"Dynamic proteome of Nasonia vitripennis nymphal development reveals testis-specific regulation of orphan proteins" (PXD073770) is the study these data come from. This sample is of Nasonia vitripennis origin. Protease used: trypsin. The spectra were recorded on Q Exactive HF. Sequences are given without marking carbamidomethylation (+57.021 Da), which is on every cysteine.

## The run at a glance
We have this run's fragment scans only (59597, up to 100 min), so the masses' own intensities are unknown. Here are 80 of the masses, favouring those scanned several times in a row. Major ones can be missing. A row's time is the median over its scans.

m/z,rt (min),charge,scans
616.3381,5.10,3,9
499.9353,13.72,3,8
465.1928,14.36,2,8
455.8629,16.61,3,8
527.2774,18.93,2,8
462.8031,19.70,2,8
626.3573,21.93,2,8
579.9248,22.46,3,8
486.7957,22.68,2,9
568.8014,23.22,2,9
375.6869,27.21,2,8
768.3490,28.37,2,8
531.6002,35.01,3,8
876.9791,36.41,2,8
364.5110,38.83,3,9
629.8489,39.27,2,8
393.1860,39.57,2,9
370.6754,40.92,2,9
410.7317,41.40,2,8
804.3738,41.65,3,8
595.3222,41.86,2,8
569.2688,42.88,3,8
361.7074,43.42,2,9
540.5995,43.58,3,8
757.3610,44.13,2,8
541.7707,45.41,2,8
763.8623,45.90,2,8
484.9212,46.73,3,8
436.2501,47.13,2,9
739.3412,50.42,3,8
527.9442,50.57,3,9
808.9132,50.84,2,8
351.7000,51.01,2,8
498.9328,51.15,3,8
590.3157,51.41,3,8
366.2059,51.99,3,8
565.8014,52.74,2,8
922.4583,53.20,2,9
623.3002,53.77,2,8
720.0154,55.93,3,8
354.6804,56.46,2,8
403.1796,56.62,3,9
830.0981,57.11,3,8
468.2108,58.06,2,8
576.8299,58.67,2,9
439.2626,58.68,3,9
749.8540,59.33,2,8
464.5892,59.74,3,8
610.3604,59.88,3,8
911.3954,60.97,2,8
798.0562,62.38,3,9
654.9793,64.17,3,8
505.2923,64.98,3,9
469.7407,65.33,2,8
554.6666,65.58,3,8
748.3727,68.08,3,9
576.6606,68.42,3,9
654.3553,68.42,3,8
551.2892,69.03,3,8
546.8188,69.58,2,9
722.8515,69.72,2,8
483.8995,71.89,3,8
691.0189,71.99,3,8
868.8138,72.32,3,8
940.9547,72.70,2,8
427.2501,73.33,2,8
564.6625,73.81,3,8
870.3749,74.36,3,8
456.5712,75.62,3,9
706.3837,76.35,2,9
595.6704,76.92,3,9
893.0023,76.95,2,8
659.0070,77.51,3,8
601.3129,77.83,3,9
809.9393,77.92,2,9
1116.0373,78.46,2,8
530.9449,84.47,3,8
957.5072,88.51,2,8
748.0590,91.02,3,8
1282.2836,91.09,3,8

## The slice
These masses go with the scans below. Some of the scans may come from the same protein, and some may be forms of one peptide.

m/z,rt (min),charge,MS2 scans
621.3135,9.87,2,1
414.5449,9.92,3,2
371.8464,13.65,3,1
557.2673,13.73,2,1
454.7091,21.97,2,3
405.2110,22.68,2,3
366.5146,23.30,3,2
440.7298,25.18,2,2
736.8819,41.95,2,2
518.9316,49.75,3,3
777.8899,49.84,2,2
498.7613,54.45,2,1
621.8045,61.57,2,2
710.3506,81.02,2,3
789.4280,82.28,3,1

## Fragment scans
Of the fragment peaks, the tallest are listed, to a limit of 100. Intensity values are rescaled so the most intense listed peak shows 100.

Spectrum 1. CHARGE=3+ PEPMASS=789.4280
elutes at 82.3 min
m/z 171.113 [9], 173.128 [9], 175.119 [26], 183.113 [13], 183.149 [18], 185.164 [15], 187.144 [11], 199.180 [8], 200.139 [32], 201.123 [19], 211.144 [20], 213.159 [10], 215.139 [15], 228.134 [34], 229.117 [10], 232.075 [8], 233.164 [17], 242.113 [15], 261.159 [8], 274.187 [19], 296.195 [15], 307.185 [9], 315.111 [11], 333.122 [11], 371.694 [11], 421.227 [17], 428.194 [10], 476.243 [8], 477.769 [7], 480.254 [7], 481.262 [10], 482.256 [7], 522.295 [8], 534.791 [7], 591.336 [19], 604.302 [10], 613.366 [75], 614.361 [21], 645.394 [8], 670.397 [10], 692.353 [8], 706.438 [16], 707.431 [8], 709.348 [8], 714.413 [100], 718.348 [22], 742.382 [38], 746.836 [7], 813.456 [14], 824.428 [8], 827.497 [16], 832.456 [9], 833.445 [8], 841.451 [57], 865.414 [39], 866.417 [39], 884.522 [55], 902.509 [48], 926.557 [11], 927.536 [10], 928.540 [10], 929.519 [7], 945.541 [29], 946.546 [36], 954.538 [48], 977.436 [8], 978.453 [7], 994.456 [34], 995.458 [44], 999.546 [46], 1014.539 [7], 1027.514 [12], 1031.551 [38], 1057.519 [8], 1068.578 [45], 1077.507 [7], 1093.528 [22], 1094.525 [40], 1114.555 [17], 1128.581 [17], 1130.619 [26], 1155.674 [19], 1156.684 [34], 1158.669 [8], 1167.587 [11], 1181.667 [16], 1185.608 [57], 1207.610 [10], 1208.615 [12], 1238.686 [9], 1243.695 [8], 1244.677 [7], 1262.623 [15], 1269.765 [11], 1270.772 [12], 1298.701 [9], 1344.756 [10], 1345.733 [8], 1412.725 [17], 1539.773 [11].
Proposed sequence: DRTLQQVINLGEDGITPLEVR [confident, 99%]
From: Methanethiol oxidase (A0A7M7TE00)
Peaks accounted for:
  175.12 y1
  274.19 y2
  613.37 y5
  307.19 y5²⁺
  714.41 y6
  827.50 y7
  884.52 y8
  999.55 y9
  1128.58 y10
  1185.61 y11
  1298.70 y12
  1412.73 y13
  742.38 b6
  371.69 b6²⁺
  841.45 b7
  421.23 b7²⁺
  954.54 b8
  477.77 b8²⁺
  1068.58 b9
  534.79 b9²⁺
  1181.67 b10
  591.34 b10²⁺
  1238.69 b11
  1539.77 b14
  1167.59 y11-H2O
  824.43 b7-NH3
  813.46 a7

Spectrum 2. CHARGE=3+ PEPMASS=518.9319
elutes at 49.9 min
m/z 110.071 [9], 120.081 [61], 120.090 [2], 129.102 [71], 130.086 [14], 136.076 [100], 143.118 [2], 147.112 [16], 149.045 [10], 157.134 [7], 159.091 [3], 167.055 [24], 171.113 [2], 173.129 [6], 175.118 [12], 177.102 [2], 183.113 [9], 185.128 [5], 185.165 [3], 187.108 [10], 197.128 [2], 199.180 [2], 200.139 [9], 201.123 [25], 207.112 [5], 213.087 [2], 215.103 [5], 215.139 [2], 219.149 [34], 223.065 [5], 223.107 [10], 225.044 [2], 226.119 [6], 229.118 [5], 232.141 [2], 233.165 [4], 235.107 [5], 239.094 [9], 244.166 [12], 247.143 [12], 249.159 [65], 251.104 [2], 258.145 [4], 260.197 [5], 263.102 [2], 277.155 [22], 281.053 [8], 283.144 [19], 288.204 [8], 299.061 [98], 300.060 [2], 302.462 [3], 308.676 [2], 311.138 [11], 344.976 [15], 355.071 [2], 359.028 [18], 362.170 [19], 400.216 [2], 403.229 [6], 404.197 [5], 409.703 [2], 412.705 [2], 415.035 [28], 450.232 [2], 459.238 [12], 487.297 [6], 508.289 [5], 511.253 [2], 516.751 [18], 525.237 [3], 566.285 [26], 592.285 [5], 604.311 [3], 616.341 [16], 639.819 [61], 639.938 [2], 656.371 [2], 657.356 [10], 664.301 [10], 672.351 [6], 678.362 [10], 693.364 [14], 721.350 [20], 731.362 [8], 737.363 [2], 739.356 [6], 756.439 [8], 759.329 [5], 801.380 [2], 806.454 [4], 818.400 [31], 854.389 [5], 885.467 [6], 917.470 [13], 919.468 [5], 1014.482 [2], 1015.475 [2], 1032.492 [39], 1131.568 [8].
Proposed sequence: IYFVDVSDERSPK [confident, 99%]
From: Methanethiol oxidase (A0A7M7TE00)
Peaks accounted for:
  147.11 y1
  244.17 y2
  487.30 y4
  616.34 y5
  308.68 y5²⁺
  731.36 y6
  818.40 y7
  409.70 y7²⁺
  917.47 y8
  459.24 y8²⁺
  1032.49 y9
  516.75 y9²⁺
  1131.57 y10
  566.29 y10²⁺
  639.82 y11²⁺
  721.35 y12²⁺
  277.16 b2
  129.10 y1-H2O
  130.09 y1-NH3
  801.38 y7-NH3
  450.23 y8-H2O²⁺
  1014.48 y9-H2O
  1015.48 y9-NH3
  249.16 a2
  187.11 int. VS
  215.10 int. VD
  219.15 int. FV-CO
  247.14 int. FV
  283.14 int. YF-CO
  311.14 int. YF
  362.17 int. FVD
  525.24 int. YFVD
  120.08 F immonium
  136.08 Y immonium

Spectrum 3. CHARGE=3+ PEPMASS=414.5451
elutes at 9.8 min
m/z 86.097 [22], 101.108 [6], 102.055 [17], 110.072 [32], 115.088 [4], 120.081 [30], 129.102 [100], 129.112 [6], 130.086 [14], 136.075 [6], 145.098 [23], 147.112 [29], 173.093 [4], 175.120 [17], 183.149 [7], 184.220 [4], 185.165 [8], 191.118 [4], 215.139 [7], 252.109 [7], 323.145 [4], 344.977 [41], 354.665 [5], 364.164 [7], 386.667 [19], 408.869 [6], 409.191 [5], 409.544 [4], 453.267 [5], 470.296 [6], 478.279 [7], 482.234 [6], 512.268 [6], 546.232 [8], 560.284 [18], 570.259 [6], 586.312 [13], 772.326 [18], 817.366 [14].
Proposed sequence: KVLEPEDM(+15.99)HK [probable, 90%]
From: Methanethiol oxidase (A0A7M7TE00)
Peaks accounted for:
  147.11 y1
  546.23 y4
  772.33 y6
  386.67 y6²⁺
  470.30 b4
  129.10 y1-H2O
  130.09 y1-NH3
  482.23 y4-CH4SO
  354.67 y6-CH4SO²⁺
  453.27 b4-NH3
  101.11 a1
  408.87 precursor-NH3³⁺
  86.10 L/I immonium
  102.06 E immonium
  110.07 H immonium

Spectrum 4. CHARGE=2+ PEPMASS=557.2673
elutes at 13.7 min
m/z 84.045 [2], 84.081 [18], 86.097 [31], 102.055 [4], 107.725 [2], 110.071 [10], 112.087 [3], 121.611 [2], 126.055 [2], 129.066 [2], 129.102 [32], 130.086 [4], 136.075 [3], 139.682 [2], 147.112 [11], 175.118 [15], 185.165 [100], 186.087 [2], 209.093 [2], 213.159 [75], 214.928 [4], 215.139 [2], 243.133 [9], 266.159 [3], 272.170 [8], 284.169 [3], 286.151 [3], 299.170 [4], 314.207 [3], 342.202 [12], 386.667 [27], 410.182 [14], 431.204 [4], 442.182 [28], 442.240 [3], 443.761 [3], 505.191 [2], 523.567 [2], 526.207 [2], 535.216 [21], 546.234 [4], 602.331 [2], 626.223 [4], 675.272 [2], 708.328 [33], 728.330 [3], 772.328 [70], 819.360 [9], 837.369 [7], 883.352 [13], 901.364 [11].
Against scan 3, the neutral mass is about 128.09 Da lighter. Shared peaks include that scan's y1, y4, y6 and y6²⁺. Shifted by that mass: scan 3's b4 to 342.20 (b3 here).
Proposed sequence: VLEPEDM(+15.99)HK [confident, 99%]
From: Methanethiol oxidase (A0A7M7TE00)
Peaks accounted for:
  147.11 y1
  284.17 y2
  431.20 y3
  546.23 y4
  675.27 y5
  772.33 y6
  386.67 y6²⁺
  901.36 y7
  213.16 b2
  342.20 b3
  129.10 y1-H2O
  130.09 y1-NH3
  266.16 y2-H2O
  708.33 y6-CH4SO
  837.37 y7-CH4SO
  883.35 y7-H2O
  442.18 y7-H2O²⁺
  185.17 a2
  314.21 a3
  215.14 int. LE-CO
  243.13 int. LE
  626.22 int. PEDM(+15.99)H
  84.05 E-H2O immonium
  84.08 K-NH3 immonium
  86.10 L/I immonium
  102.06 E immonium
  110.07 H immonium

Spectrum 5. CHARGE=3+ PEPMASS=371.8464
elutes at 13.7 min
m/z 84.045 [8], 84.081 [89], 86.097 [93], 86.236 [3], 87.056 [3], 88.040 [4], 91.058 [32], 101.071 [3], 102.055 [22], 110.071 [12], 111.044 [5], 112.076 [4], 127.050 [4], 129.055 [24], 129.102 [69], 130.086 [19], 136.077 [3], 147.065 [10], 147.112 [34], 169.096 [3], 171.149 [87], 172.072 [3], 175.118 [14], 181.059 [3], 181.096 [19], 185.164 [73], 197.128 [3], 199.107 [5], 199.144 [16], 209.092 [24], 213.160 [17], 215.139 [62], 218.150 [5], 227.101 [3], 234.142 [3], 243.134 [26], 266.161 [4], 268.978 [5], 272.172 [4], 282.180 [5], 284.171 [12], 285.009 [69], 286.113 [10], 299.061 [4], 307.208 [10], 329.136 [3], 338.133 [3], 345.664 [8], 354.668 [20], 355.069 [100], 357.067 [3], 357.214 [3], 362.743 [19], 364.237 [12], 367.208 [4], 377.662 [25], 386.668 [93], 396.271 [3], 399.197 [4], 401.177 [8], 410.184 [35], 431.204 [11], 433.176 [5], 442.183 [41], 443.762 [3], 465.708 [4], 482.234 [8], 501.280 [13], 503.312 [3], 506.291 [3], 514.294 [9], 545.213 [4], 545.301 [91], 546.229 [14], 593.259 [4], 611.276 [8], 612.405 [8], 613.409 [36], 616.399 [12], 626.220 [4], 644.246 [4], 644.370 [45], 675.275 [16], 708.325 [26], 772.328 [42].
Same neutral mass as scan 4, in a different charge state and at about the same time. Shared peaks include scan 4's b2, y1, y2, y3, y4, y5, y6 and y6²⁺.
Proposed sequence: VLEPEDM(+15.99)HK [confident, 99%]
From: Methanethiol oxidase (A0A7M7TE00)
Peaks accounted for:
  147.11 y1
  284.17 y2
  431.20 y3
  546.23 y4
  675.28 y5
  772.33 y6
  386.67 y6²⁺
  213.16 b2
  129.10 y1-H2O
  130.09 y1-NH3
  266.16 y2-H2O
  367.21 y3-CH4SO
  482.23 y4-CH4SO
  611.28 y5-CH4SO
  329.14 y5-H2O²⁺
  708.33 y6-CH4SO
  354.67 y6-CH4SO²⁺
  377.66 y6-H2O²⁺
  442.18 y7-H2O²⁺
  185.16 a2
  626.22 int. PEDM(+15.99)H
  84.05 E-H2O immonium
  84.08 K-NH3 immonium
  86.10 L/I immonium
  88.04 D immonium
  102.06 E immonium
  110.07 H immonium

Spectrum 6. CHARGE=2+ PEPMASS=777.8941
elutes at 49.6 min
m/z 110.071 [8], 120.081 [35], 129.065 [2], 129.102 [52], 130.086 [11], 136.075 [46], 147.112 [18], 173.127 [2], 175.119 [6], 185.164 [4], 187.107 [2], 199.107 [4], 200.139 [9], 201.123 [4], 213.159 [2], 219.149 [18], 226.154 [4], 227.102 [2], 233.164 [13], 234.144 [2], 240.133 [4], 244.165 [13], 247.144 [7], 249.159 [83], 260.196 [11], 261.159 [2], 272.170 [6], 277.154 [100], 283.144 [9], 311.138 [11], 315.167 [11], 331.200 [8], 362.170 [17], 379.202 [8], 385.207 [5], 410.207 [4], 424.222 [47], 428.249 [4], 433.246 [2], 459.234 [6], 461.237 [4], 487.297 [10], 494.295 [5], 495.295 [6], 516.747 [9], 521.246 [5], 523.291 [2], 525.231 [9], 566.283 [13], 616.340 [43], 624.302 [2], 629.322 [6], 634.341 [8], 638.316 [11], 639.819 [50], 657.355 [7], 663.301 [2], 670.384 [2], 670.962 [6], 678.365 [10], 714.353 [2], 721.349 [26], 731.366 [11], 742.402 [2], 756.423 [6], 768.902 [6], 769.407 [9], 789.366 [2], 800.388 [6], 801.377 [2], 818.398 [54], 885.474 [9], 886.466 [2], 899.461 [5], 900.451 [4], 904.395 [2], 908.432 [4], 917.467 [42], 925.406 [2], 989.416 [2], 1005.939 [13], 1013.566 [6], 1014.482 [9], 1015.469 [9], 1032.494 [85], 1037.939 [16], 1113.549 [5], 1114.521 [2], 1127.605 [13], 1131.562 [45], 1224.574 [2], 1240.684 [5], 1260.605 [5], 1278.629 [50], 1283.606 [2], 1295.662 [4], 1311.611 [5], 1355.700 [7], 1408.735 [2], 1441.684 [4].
The same neutral mass as scan 2, in a different charge state and at about the same time. Recurring here: that scan's y8, y8²⁺, y9, y9²⁺, y10, y10²⁺, y11²⁺ and y12²⁺.
Proposed sequence: IYFVDVSDERSPK [confident, 99%]
From: Methanethiol oxidase (A0A7M7TE00)
Peaks accounted for:
  147.11 y1
  244.17 y2
  331.20 y3
  487.30 y4
  616.34 y5
  731.37 y6
  818.40 y7
  917.47 y8
  459.23 y8²⁺
  1032.49 y9
  516.75 y9²⁺
  1131.56 y10
  566.28 y10²⁺
  1278.63 y11
  639.82 y11²⁺
  1441.68 y12
  721.35 y12²⁺
  277.15 b2
  424.22 b3
  523.29 b4
  638.32 b5
  1311.61 b11
  129.10 y1-H2O
  130.09 y1-NH3
  226.15 y2-H2O
  800.39 y7-H2O
  801.38 y7-NH3
  899.46 y8-H2O
  1014.48 y9-H2O
  1015.47 y9-NH3
  1113.55 y10-H2O
  249.16 a2
  495.30 a4
  187.11 int. VS
  219.15 int. FV-CO
  247.14 int. FV
  283.14 int. YF-CO
  311.14 int. YF
  362.17 int. FVD
  410.21 int. YFV
  461.24 int. FVDV
  525.23 int. YFVD
  120.08 F immonium
  136.08 Y immonium

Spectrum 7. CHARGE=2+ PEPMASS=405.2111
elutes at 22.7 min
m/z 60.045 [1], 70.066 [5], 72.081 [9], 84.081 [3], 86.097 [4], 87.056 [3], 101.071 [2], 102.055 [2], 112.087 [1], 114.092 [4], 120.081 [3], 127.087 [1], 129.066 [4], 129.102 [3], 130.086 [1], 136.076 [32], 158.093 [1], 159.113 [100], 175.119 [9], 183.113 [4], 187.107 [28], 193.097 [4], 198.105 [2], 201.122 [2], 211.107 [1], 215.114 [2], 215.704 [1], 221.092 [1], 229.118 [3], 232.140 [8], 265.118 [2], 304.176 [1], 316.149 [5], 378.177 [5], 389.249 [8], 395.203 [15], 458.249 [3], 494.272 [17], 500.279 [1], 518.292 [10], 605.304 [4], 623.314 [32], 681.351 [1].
Proposed sequence: SVEVYGR [confident, 99%]
From: a variant or close relative of Methanethiol oxidase (A0A7M7TE00)
Peaks accounted for:
  175.12 y1
  232.14 y2
  395.20 y3
  494.27 y4
  623.31 y5
  187.11 b2
  316.15 b3
  158.09 y1-NH3
  215.11 y2-NH3
  378.18 y3-NH3
  605.30 y5-H2O
  60.05 a1
  159.11 a2
  193.10 int. YG-CO
  201.12 int. VE-CO
  211.11 int. VE-H2O
  221.09 int. YG
  229.12 int. VE
  72.08 V immonium
  102.06 E immonium
  112.09 R-NH3 immonium
  136.08 Y immonium

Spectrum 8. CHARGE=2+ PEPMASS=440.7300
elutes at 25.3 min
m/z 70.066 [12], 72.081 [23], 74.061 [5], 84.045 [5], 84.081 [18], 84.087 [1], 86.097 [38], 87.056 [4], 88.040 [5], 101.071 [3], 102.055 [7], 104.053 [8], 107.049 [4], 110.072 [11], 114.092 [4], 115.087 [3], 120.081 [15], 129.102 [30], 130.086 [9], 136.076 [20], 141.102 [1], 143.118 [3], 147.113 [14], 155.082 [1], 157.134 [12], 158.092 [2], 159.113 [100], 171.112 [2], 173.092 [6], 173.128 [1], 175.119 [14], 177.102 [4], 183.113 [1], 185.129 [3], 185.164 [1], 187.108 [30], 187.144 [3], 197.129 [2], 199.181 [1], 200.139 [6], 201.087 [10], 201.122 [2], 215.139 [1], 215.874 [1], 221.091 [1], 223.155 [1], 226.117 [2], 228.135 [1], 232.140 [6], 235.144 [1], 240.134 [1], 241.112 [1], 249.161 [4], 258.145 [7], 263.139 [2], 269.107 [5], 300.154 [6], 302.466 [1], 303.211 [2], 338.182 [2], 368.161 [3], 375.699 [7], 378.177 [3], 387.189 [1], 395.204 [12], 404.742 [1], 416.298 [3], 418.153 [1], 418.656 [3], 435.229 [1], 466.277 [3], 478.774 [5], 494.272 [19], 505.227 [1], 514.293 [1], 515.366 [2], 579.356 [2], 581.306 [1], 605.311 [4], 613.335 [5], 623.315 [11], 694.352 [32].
Proposed sequence: SVAEVYGR [confident, 99%]
From: Methanethiol oxidase (A0A7M7TE00)
Peaks accounted for:
  175.12 y1
  232.14 y2
  395.20 y3
  494.27 y4
  623.32 y5
  694.35 y6
  187.11 b2
  258.15 b3
  387.19 b4
  158.09 y1-NH3
  378.18 y3-NH3
  240.13 b3-H2O
  159.11 a2
  143.12 int. VA-CO
  171.11 int. VA
  173.09 int. AE-CO
  201.09 int. AE
  221.09 int. YG
  235.14 int. VY-CO
  263.14 int. VY
  300.15 int. VAE
  72.08 V immonium
  84.05 E-H2O immonium
  102.06 E immonium
  136.08 Y immonium

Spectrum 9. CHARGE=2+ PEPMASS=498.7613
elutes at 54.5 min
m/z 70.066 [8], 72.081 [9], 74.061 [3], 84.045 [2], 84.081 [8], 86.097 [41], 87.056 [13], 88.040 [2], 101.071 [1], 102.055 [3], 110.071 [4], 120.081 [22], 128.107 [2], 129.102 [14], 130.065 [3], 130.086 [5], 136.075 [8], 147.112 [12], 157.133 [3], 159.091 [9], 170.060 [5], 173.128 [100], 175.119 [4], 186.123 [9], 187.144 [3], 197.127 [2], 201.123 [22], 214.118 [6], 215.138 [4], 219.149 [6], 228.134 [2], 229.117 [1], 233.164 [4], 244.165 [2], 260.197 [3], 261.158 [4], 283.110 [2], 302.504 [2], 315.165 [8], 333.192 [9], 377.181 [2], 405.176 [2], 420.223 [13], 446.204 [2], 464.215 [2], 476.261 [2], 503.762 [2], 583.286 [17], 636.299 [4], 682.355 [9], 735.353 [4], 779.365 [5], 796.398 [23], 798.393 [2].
Proposed sequence: SLNVYSWK [confident, 99%]
From: Methanethiol oxidase (A0A7M7TE00)
Peaks accounted for:
  147.11 y1
  333.19 y2
  420.22 y3
  583.29 y4
  682.36 y5
  796.40 y6
  201.12 b2
  315.17 b3
  129.10 y1-H2O
  130.09 y1-NH3
  779.37 y6-NH3
  173.13 a2
  186.12 int. NV-CO
  214.12 int. NV
  228.13 int. LN
  377.18 int. NVY
  464.22 int. NVYS
  72.08 V immonium
  84.08 K-NH3 immonium
  86.10 L/I immonium
  87.06 N immonium
  136.08 Y immonium
  159.09 W immonium

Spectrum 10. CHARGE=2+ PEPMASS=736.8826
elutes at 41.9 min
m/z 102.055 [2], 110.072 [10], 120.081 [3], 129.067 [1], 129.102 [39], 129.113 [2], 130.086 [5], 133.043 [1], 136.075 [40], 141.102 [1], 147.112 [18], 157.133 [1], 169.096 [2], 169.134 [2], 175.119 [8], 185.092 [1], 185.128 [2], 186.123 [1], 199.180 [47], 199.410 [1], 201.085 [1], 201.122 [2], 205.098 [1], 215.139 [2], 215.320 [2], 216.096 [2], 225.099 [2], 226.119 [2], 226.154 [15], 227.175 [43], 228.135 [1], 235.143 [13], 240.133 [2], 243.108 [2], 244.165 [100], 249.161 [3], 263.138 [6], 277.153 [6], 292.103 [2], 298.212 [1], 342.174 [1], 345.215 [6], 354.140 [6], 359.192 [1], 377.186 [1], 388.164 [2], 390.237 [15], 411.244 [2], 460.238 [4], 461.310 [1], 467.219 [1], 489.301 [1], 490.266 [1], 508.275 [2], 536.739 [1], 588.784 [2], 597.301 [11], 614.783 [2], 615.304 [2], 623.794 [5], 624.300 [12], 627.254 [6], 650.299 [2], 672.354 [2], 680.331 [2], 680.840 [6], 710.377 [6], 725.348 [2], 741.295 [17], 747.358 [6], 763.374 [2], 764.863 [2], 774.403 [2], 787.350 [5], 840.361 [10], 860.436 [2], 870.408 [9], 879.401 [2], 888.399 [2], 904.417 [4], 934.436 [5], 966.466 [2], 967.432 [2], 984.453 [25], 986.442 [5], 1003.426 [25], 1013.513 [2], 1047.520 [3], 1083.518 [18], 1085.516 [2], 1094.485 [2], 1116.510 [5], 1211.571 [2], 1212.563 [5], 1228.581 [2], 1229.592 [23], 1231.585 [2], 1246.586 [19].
Proposed sequence: ILYVNCIHTDPK [confident, 99%]
From: Methanethiol oxidase (A0A7M7TE00)
Peaks accounted for:
  147.11 y1
  244.17 y2
  359.19 y3
  460.24 y4
  597.30 y5
  710.38 y6
  870.41 y7
  984.45 y8
  1083.52 y9
  1246.59 y10
  623.79 y10²⁺
  680.33 y11²⁺
  227.18 b2
  390.24 b3
  489.30 b4
  763.37 b6
  1013.51 b8
  1229.59 b10
  615.30 b10²⁺
  129.10 y1-H2O
  130.09 y1-NH3
  226.15 y2-H2O
  967.43 y8-NH3
  1228.58 y10-H2O
  614.78 y10-H2O²⁺
  1211.57 b10-H2O
  1212.56 b10-NH3
  199.18 a2
  461.31 a4
  235.14 int. YV-CO
  249.16 int. LY-CO
  263.14 int. YV
  277.15 int. LY
  354.14 int. HTD
  388.16 int. NCI
  467.22 int. IHTD
  490.27 int. LYVN
  110.07 H immonium
  133.04 C(cam) immonium
  136.08 Y immonium

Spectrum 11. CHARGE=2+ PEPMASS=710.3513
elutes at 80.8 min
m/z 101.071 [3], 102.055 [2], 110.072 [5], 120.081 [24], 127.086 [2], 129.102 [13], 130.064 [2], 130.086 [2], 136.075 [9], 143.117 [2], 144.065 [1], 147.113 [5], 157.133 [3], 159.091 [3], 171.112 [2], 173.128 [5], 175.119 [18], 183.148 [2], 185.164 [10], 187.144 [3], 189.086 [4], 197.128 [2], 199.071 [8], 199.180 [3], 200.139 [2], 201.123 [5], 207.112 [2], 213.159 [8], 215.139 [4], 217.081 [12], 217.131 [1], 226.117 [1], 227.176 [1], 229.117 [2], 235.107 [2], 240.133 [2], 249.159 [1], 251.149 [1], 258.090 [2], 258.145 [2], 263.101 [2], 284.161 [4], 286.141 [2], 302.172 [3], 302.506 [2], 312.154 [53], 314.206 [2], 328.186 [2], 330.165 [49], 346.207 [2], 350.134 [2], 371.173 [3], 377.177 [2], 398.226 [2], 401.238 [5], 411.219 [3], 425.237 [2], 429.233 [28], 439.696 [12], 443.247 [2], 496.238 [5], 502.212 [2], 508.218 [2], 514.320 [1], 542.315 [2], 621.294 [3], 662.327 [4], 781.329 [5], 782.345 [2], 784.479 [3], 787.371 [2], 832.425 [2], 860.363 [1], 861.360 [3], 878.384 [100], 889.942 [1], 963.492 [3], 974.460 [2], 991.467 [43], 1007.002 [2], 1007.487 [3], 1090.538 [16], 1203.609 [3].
Proposed sequence: DTLVLPCLMSDR [confident, 99%]
From: Methanethiol oxidase (A0A7M7TE00)
Peaks accounted for:
  175.12 y1
  377.18 y3
  508.22 y4
  621.29 y5
  781.33 y6
  878.38 y7
  439.70 y7²⁺
  991.47 y8
  496.24 y8²⁺
  1090.54 y9
  1203.61 y10
  217.08 b2
  330.17 b3
  429.23 b4
  542.32 b5
  861.36 y7-NH3
  199.07 b2-H2O
  312.15 b3-H2O
  411.22 b4-H2O
  189.09 a2
  302.17 a3
  401.24 a4
  514.32 a5
  185.16 int. LV-CO
  187.14 int. TL-CO
  197.13 int. TL-H2O
  213.16 int. LV
  215.14 int. TL
  258.09 int. PC
  314.21 int. TLV
  371.17 int. LPC
  502.21 int. PCLM

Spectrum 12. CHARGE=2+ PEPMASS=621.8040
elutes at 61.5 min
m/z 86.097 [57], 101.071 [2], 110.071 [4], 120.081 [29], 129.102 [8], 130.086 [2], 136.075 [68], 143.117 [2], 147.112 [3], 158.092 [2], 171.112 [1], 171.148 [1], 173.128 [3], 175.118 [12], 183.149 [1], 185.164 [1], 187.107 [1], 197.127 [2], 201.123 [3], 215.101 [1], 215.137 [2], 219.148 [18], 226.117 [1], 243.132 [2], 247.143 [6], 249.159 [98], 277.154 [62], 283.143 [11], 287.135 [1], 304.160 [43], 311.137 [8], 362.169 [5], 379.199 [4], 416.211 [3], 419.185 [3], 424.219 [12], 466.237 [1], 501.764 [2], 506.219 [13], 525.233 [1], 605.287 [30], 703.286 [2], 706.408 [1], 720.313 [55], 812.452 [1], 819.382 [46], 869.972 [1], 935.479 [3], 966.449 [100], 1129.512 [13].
Against scan 6, this peptide measures about 312.18 Da lighter. Recurring here: that scan's b2 and b3. Shifted by that mass: scan 6's y4 to 175.12 (y1 here), y5 to 304.16 (y2 here), y6 to 419.19 (y3 here), y7 to 506.22 (y4 here), y8 to 605.29 (y5 here).
Proposed sequence: IYFVDVSDER [confident, 99%]
From: Methanethiol oxidase (A0A7M7TE00)
Peaks accounted for:
  175.12 y1
  304.16 y2
  419.19 y3
  506.22 y4
  605.29 y5
  720.31 y6
  819.38 y7
  966.45 y8
  1129.51 y9
  277.15 b2
  424.22 b3
  158.09 y1-NH3
  287.14 y2-NH3
  703.29 y6-NH3
  249.16 a2
  187.11 int. VS
  215.10 int. VD
  219.15 int. FV-CO
  247.14 int. FV
  283.14 int. YF-CO
  311.14 int. YF
  362.17 int. FVD
  525.23 int. YFVD
  86.10 L/I immonium
  120.08 F immonium
  136.08 Y immonium

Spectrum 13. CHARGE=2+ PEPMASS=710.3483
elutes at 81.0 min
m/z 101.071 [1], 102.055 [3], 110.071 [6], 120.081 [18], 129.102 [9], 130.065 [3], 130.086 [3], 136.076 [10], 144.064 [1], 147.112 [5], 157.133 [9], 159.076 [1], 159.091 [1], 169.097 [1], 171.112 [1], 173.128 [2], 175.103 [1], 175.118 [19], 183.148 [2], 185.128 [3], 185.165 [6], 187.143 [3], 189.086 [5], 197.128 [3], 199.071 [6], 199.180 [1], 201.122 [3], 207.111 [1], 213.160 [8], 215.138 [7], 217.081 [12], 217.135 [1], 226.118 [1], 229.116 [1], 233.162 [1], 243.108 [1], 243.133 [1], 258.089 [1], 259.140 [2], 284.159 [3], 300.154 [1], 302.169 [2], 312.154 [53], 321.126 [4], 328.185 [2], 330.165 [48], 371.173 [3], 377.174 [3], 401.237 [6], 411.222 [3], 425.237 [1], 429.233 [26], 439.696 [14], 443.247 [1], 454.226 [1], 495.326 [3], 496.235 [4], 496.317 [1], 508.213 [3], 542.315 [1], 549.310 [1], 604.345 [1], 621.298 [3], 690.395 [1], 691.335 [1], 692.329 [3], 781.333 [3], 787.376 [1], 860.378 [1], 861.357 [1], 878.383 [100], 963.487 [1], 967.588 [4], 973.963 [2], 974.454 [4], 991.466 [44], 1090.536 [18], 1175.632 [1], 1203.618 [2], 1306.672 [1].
Same precursor as scan 11 and at about the same time. Recurring here: scan 11's y5, y6, y7, y7²⁺, y8, y8²⁺, y9 and y10.
Proposed sequence: DTLVLPCLMSDR [probable, 90%]
From: Methanethiol oxidase (A0A7M7TE00)
Peaks accounted for:
  175.12 y1
  377.17 y3
  508.21 y4
  621.30 y5
  781.33 y6
  878.38 y7
  439.70 y7²⁺
  991.47 y8
  496.24 y8²⁺
  1090.54 y9
  1203.62 y10
  217.08 b2
  330.17 b3
  429.23 b4
  542.32 b5
  860.38 y7-H2O
  861.36 y7-NH3
  199.07 b2-H2O
  312.15 b3-H2O
  411.22 b4-H2O
  189.09 a2
  302.17 a3
  401.24 a4
  185.17 int. LV-CO
  187.14 int. TL-CO
  197.13 int. TL-H2O
  213.16 int. LV
  215.14 int. TL
  258.09 int. PC
  371.17 int. LPC

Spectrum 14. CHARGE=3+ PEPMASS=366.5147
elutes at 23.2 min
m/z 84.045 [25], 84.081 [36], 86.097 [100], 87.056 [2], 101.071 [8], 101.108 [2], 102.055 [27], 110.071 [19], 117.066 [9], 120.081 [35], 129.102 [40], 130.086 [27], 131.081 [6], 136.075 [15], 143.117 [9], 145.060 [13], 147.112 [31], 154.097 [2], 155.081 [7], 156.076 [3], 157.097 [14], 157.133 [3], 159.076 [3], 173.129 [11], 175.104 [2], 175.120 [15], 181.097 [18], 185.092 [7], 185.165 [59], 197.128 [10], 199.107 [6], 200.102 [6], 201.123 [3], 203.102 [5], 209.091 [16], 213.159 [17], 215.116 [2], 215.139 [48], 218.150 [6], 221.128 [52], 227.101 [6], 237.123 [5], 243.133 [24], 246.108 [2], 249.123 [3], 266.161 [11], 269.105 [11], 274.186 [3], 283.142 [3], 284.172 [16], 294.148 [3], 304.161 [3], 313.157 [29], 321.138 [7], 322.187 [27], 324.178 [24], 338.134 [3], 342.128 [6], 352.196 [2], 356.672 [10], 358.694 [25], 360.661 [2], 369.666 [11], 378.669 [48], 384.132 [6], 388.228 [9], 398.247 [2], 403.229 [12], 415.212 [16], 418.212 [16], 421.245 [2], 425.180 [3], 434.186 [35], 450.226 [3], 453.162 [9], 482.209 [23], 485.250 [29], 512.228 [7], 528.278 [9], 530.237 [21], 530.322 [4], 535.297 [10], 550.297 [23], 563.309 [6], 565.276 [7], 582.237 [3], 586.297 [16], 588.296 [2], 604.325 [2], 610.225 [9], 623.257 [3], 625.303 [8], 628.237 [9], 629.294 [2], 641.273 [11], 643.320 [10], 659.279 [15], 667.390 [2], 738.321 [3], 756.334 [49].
Relative to scan 5, the neutral mass is about 16.00 Da lighter. The peaks in common include scan 5's b2, y1 and y2. Shifted by that mass, divided by the ion's charge: that scan's y3 to 415.21, y4 to 530.24, y5 to 659.28, y6 to 756.33, y6²⁺ to 378.67.
Proposed sequence: VLEPEDMHK [confident, 99%]
From: Methanethiol oxidase (A0A7M7TE00)
Peaks accounted for:
  147.11 y1
  284.17 y2
  415.21 y3
  530.24 y4
  659.28 y5
  756.33 y6
  378.67 y6²⁺
  213.16 b2
  129.10 y1-H2O
  130.09 y1-NH3
  266.16 y2-H2O
  512.23 y4-H2O
  641.27 y5-H2O
  321.14 y5-H2O²⁺
  738.32 y6-H2O
  369.67 y6-H2O²⁺
  434.19 y7-H2O²⁺
  421.25 b4-H2O
  185.17 a2
  342.13 int. PED
  384.13 int. DMH
  610.23 int. PEDMH
  84.05 E-H2O immonium
  84.08 K-NH3 immonium
  86.10 L/I immonium
  101.11 K immonium
  102.06 E immonium
  110.07 H immonium

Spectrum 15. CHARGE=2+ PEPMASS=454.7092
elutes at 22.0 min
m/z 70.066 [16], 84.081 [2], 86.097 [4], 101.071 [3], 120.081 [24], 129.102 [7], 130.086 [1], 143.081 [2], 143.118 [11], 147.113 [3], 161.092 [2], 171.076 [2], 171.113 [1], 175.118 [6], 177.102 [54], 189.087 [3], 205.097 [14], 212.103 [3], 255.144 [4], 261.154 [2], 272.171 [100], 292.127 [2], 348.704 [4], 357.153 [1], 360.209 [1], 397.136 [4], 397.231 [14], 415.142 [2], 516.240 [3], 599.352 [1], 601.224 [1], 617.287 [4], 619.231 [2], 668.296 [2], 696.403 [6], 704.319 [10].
Proposed sequence: GFSTEDPR [confident, 99%]
From: Methanethiol oxidase (A0A7M7TE00)
Peaks accounted for:
  175.12 y1
  272.17 y2
  516.24 y4
  617.29 y5
  704.32 y6
  205.10 b2
  292.13 b3
  255.14 y2-NH3
  619.23 b6-H2O
  177.10 a2
  161.09 int. ST-CO
  171.08 int. ST-H2O
  189.09 int. ST
  70.07 P immonium
  120.08 F immonium

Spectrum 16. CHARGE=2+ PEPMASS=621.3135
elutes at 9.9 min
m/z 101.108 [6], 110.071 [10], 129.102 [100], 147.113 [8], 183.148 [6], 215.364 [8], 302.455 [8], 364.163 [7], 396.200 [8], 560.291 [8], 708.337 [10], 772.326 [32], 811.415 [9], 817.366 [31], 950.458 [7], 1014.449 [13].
Proposed sequence: KVLEPEDM(+15.99)HK [probable, 90%]
From: Methanethiol oxidase (A0A7M7TE00)
Peaks accounted for:
  147.11 y1
  772.33 y6
  1014.45 y8
  811.42 b7
  129.10 y1-H2O
  950.46 y8-CH4SO
  101.11 a1
  110.07 H immonium

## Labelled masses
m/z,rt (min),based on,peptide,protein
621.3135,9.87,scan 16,KVLEPEDM(+15.99)HK,Methanethiol oxidase (A0A7M7TE00)
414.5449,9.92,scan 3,KVLEPEDM(+15.99)HK,Methanethiol oxidase (A0A7M7TE00)
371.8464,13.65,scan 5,VLEPEDM(+15.99)HK,Methanethiol oxidase (A0A7M7TE00)
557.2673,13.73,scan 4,VLEPEDM(+15.99)HK,Methanethiol oxidase (A0A7M7TE00)
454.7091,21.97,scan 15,GFSTEDPR,Methanethiol oxidase (A0A7M7TE00)
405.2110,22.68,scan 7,SVEVYGR,a variant or close relative of Methanethiol oxidase (A0A7M7TE00)
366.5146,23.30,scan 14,VLEPEDMHK,Methanethiol oxidase (A0A7M7TE00)
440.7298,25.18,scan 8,SVAEVYGR,Methanethiol oxidase (A0A7M7TE00)
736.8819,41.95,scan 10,ILYVNCIHTDPK,Methanethiol oxidase (A0A7M7TE00)
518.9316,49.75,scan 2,IYFVDVSDERSPK,Methanethiol oxidase (A0A7M7TE00)
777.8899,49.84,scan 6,IYFVDVSDERSPK,Methanethiol oxidase (A0A7M7TE00)
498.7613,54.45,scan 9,SLNVYSWK,Methanethiol oxidase (A0A7M7TE00)
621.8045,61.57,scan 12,IYFVDVSDER,Methanethiol oxidase (A0A7M7TE00)
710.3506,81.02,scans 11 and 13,DTLVLPCLMSDR,Methanethiol oxidase (A0A7M7TE00)
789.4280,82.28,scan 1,DRTLQQVINLGEDGITPLEVR,Methanethiol oxidase (A0A7M7TE00)

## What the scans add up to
- Scans 1, 2, 3, 4, 5, 6, 7, 8, 9, 10, 11, 12, 13, 14, 15 and 16: 11 peptides of Methanethiol oxidase (A0A7M7TE00) or of its close relatives.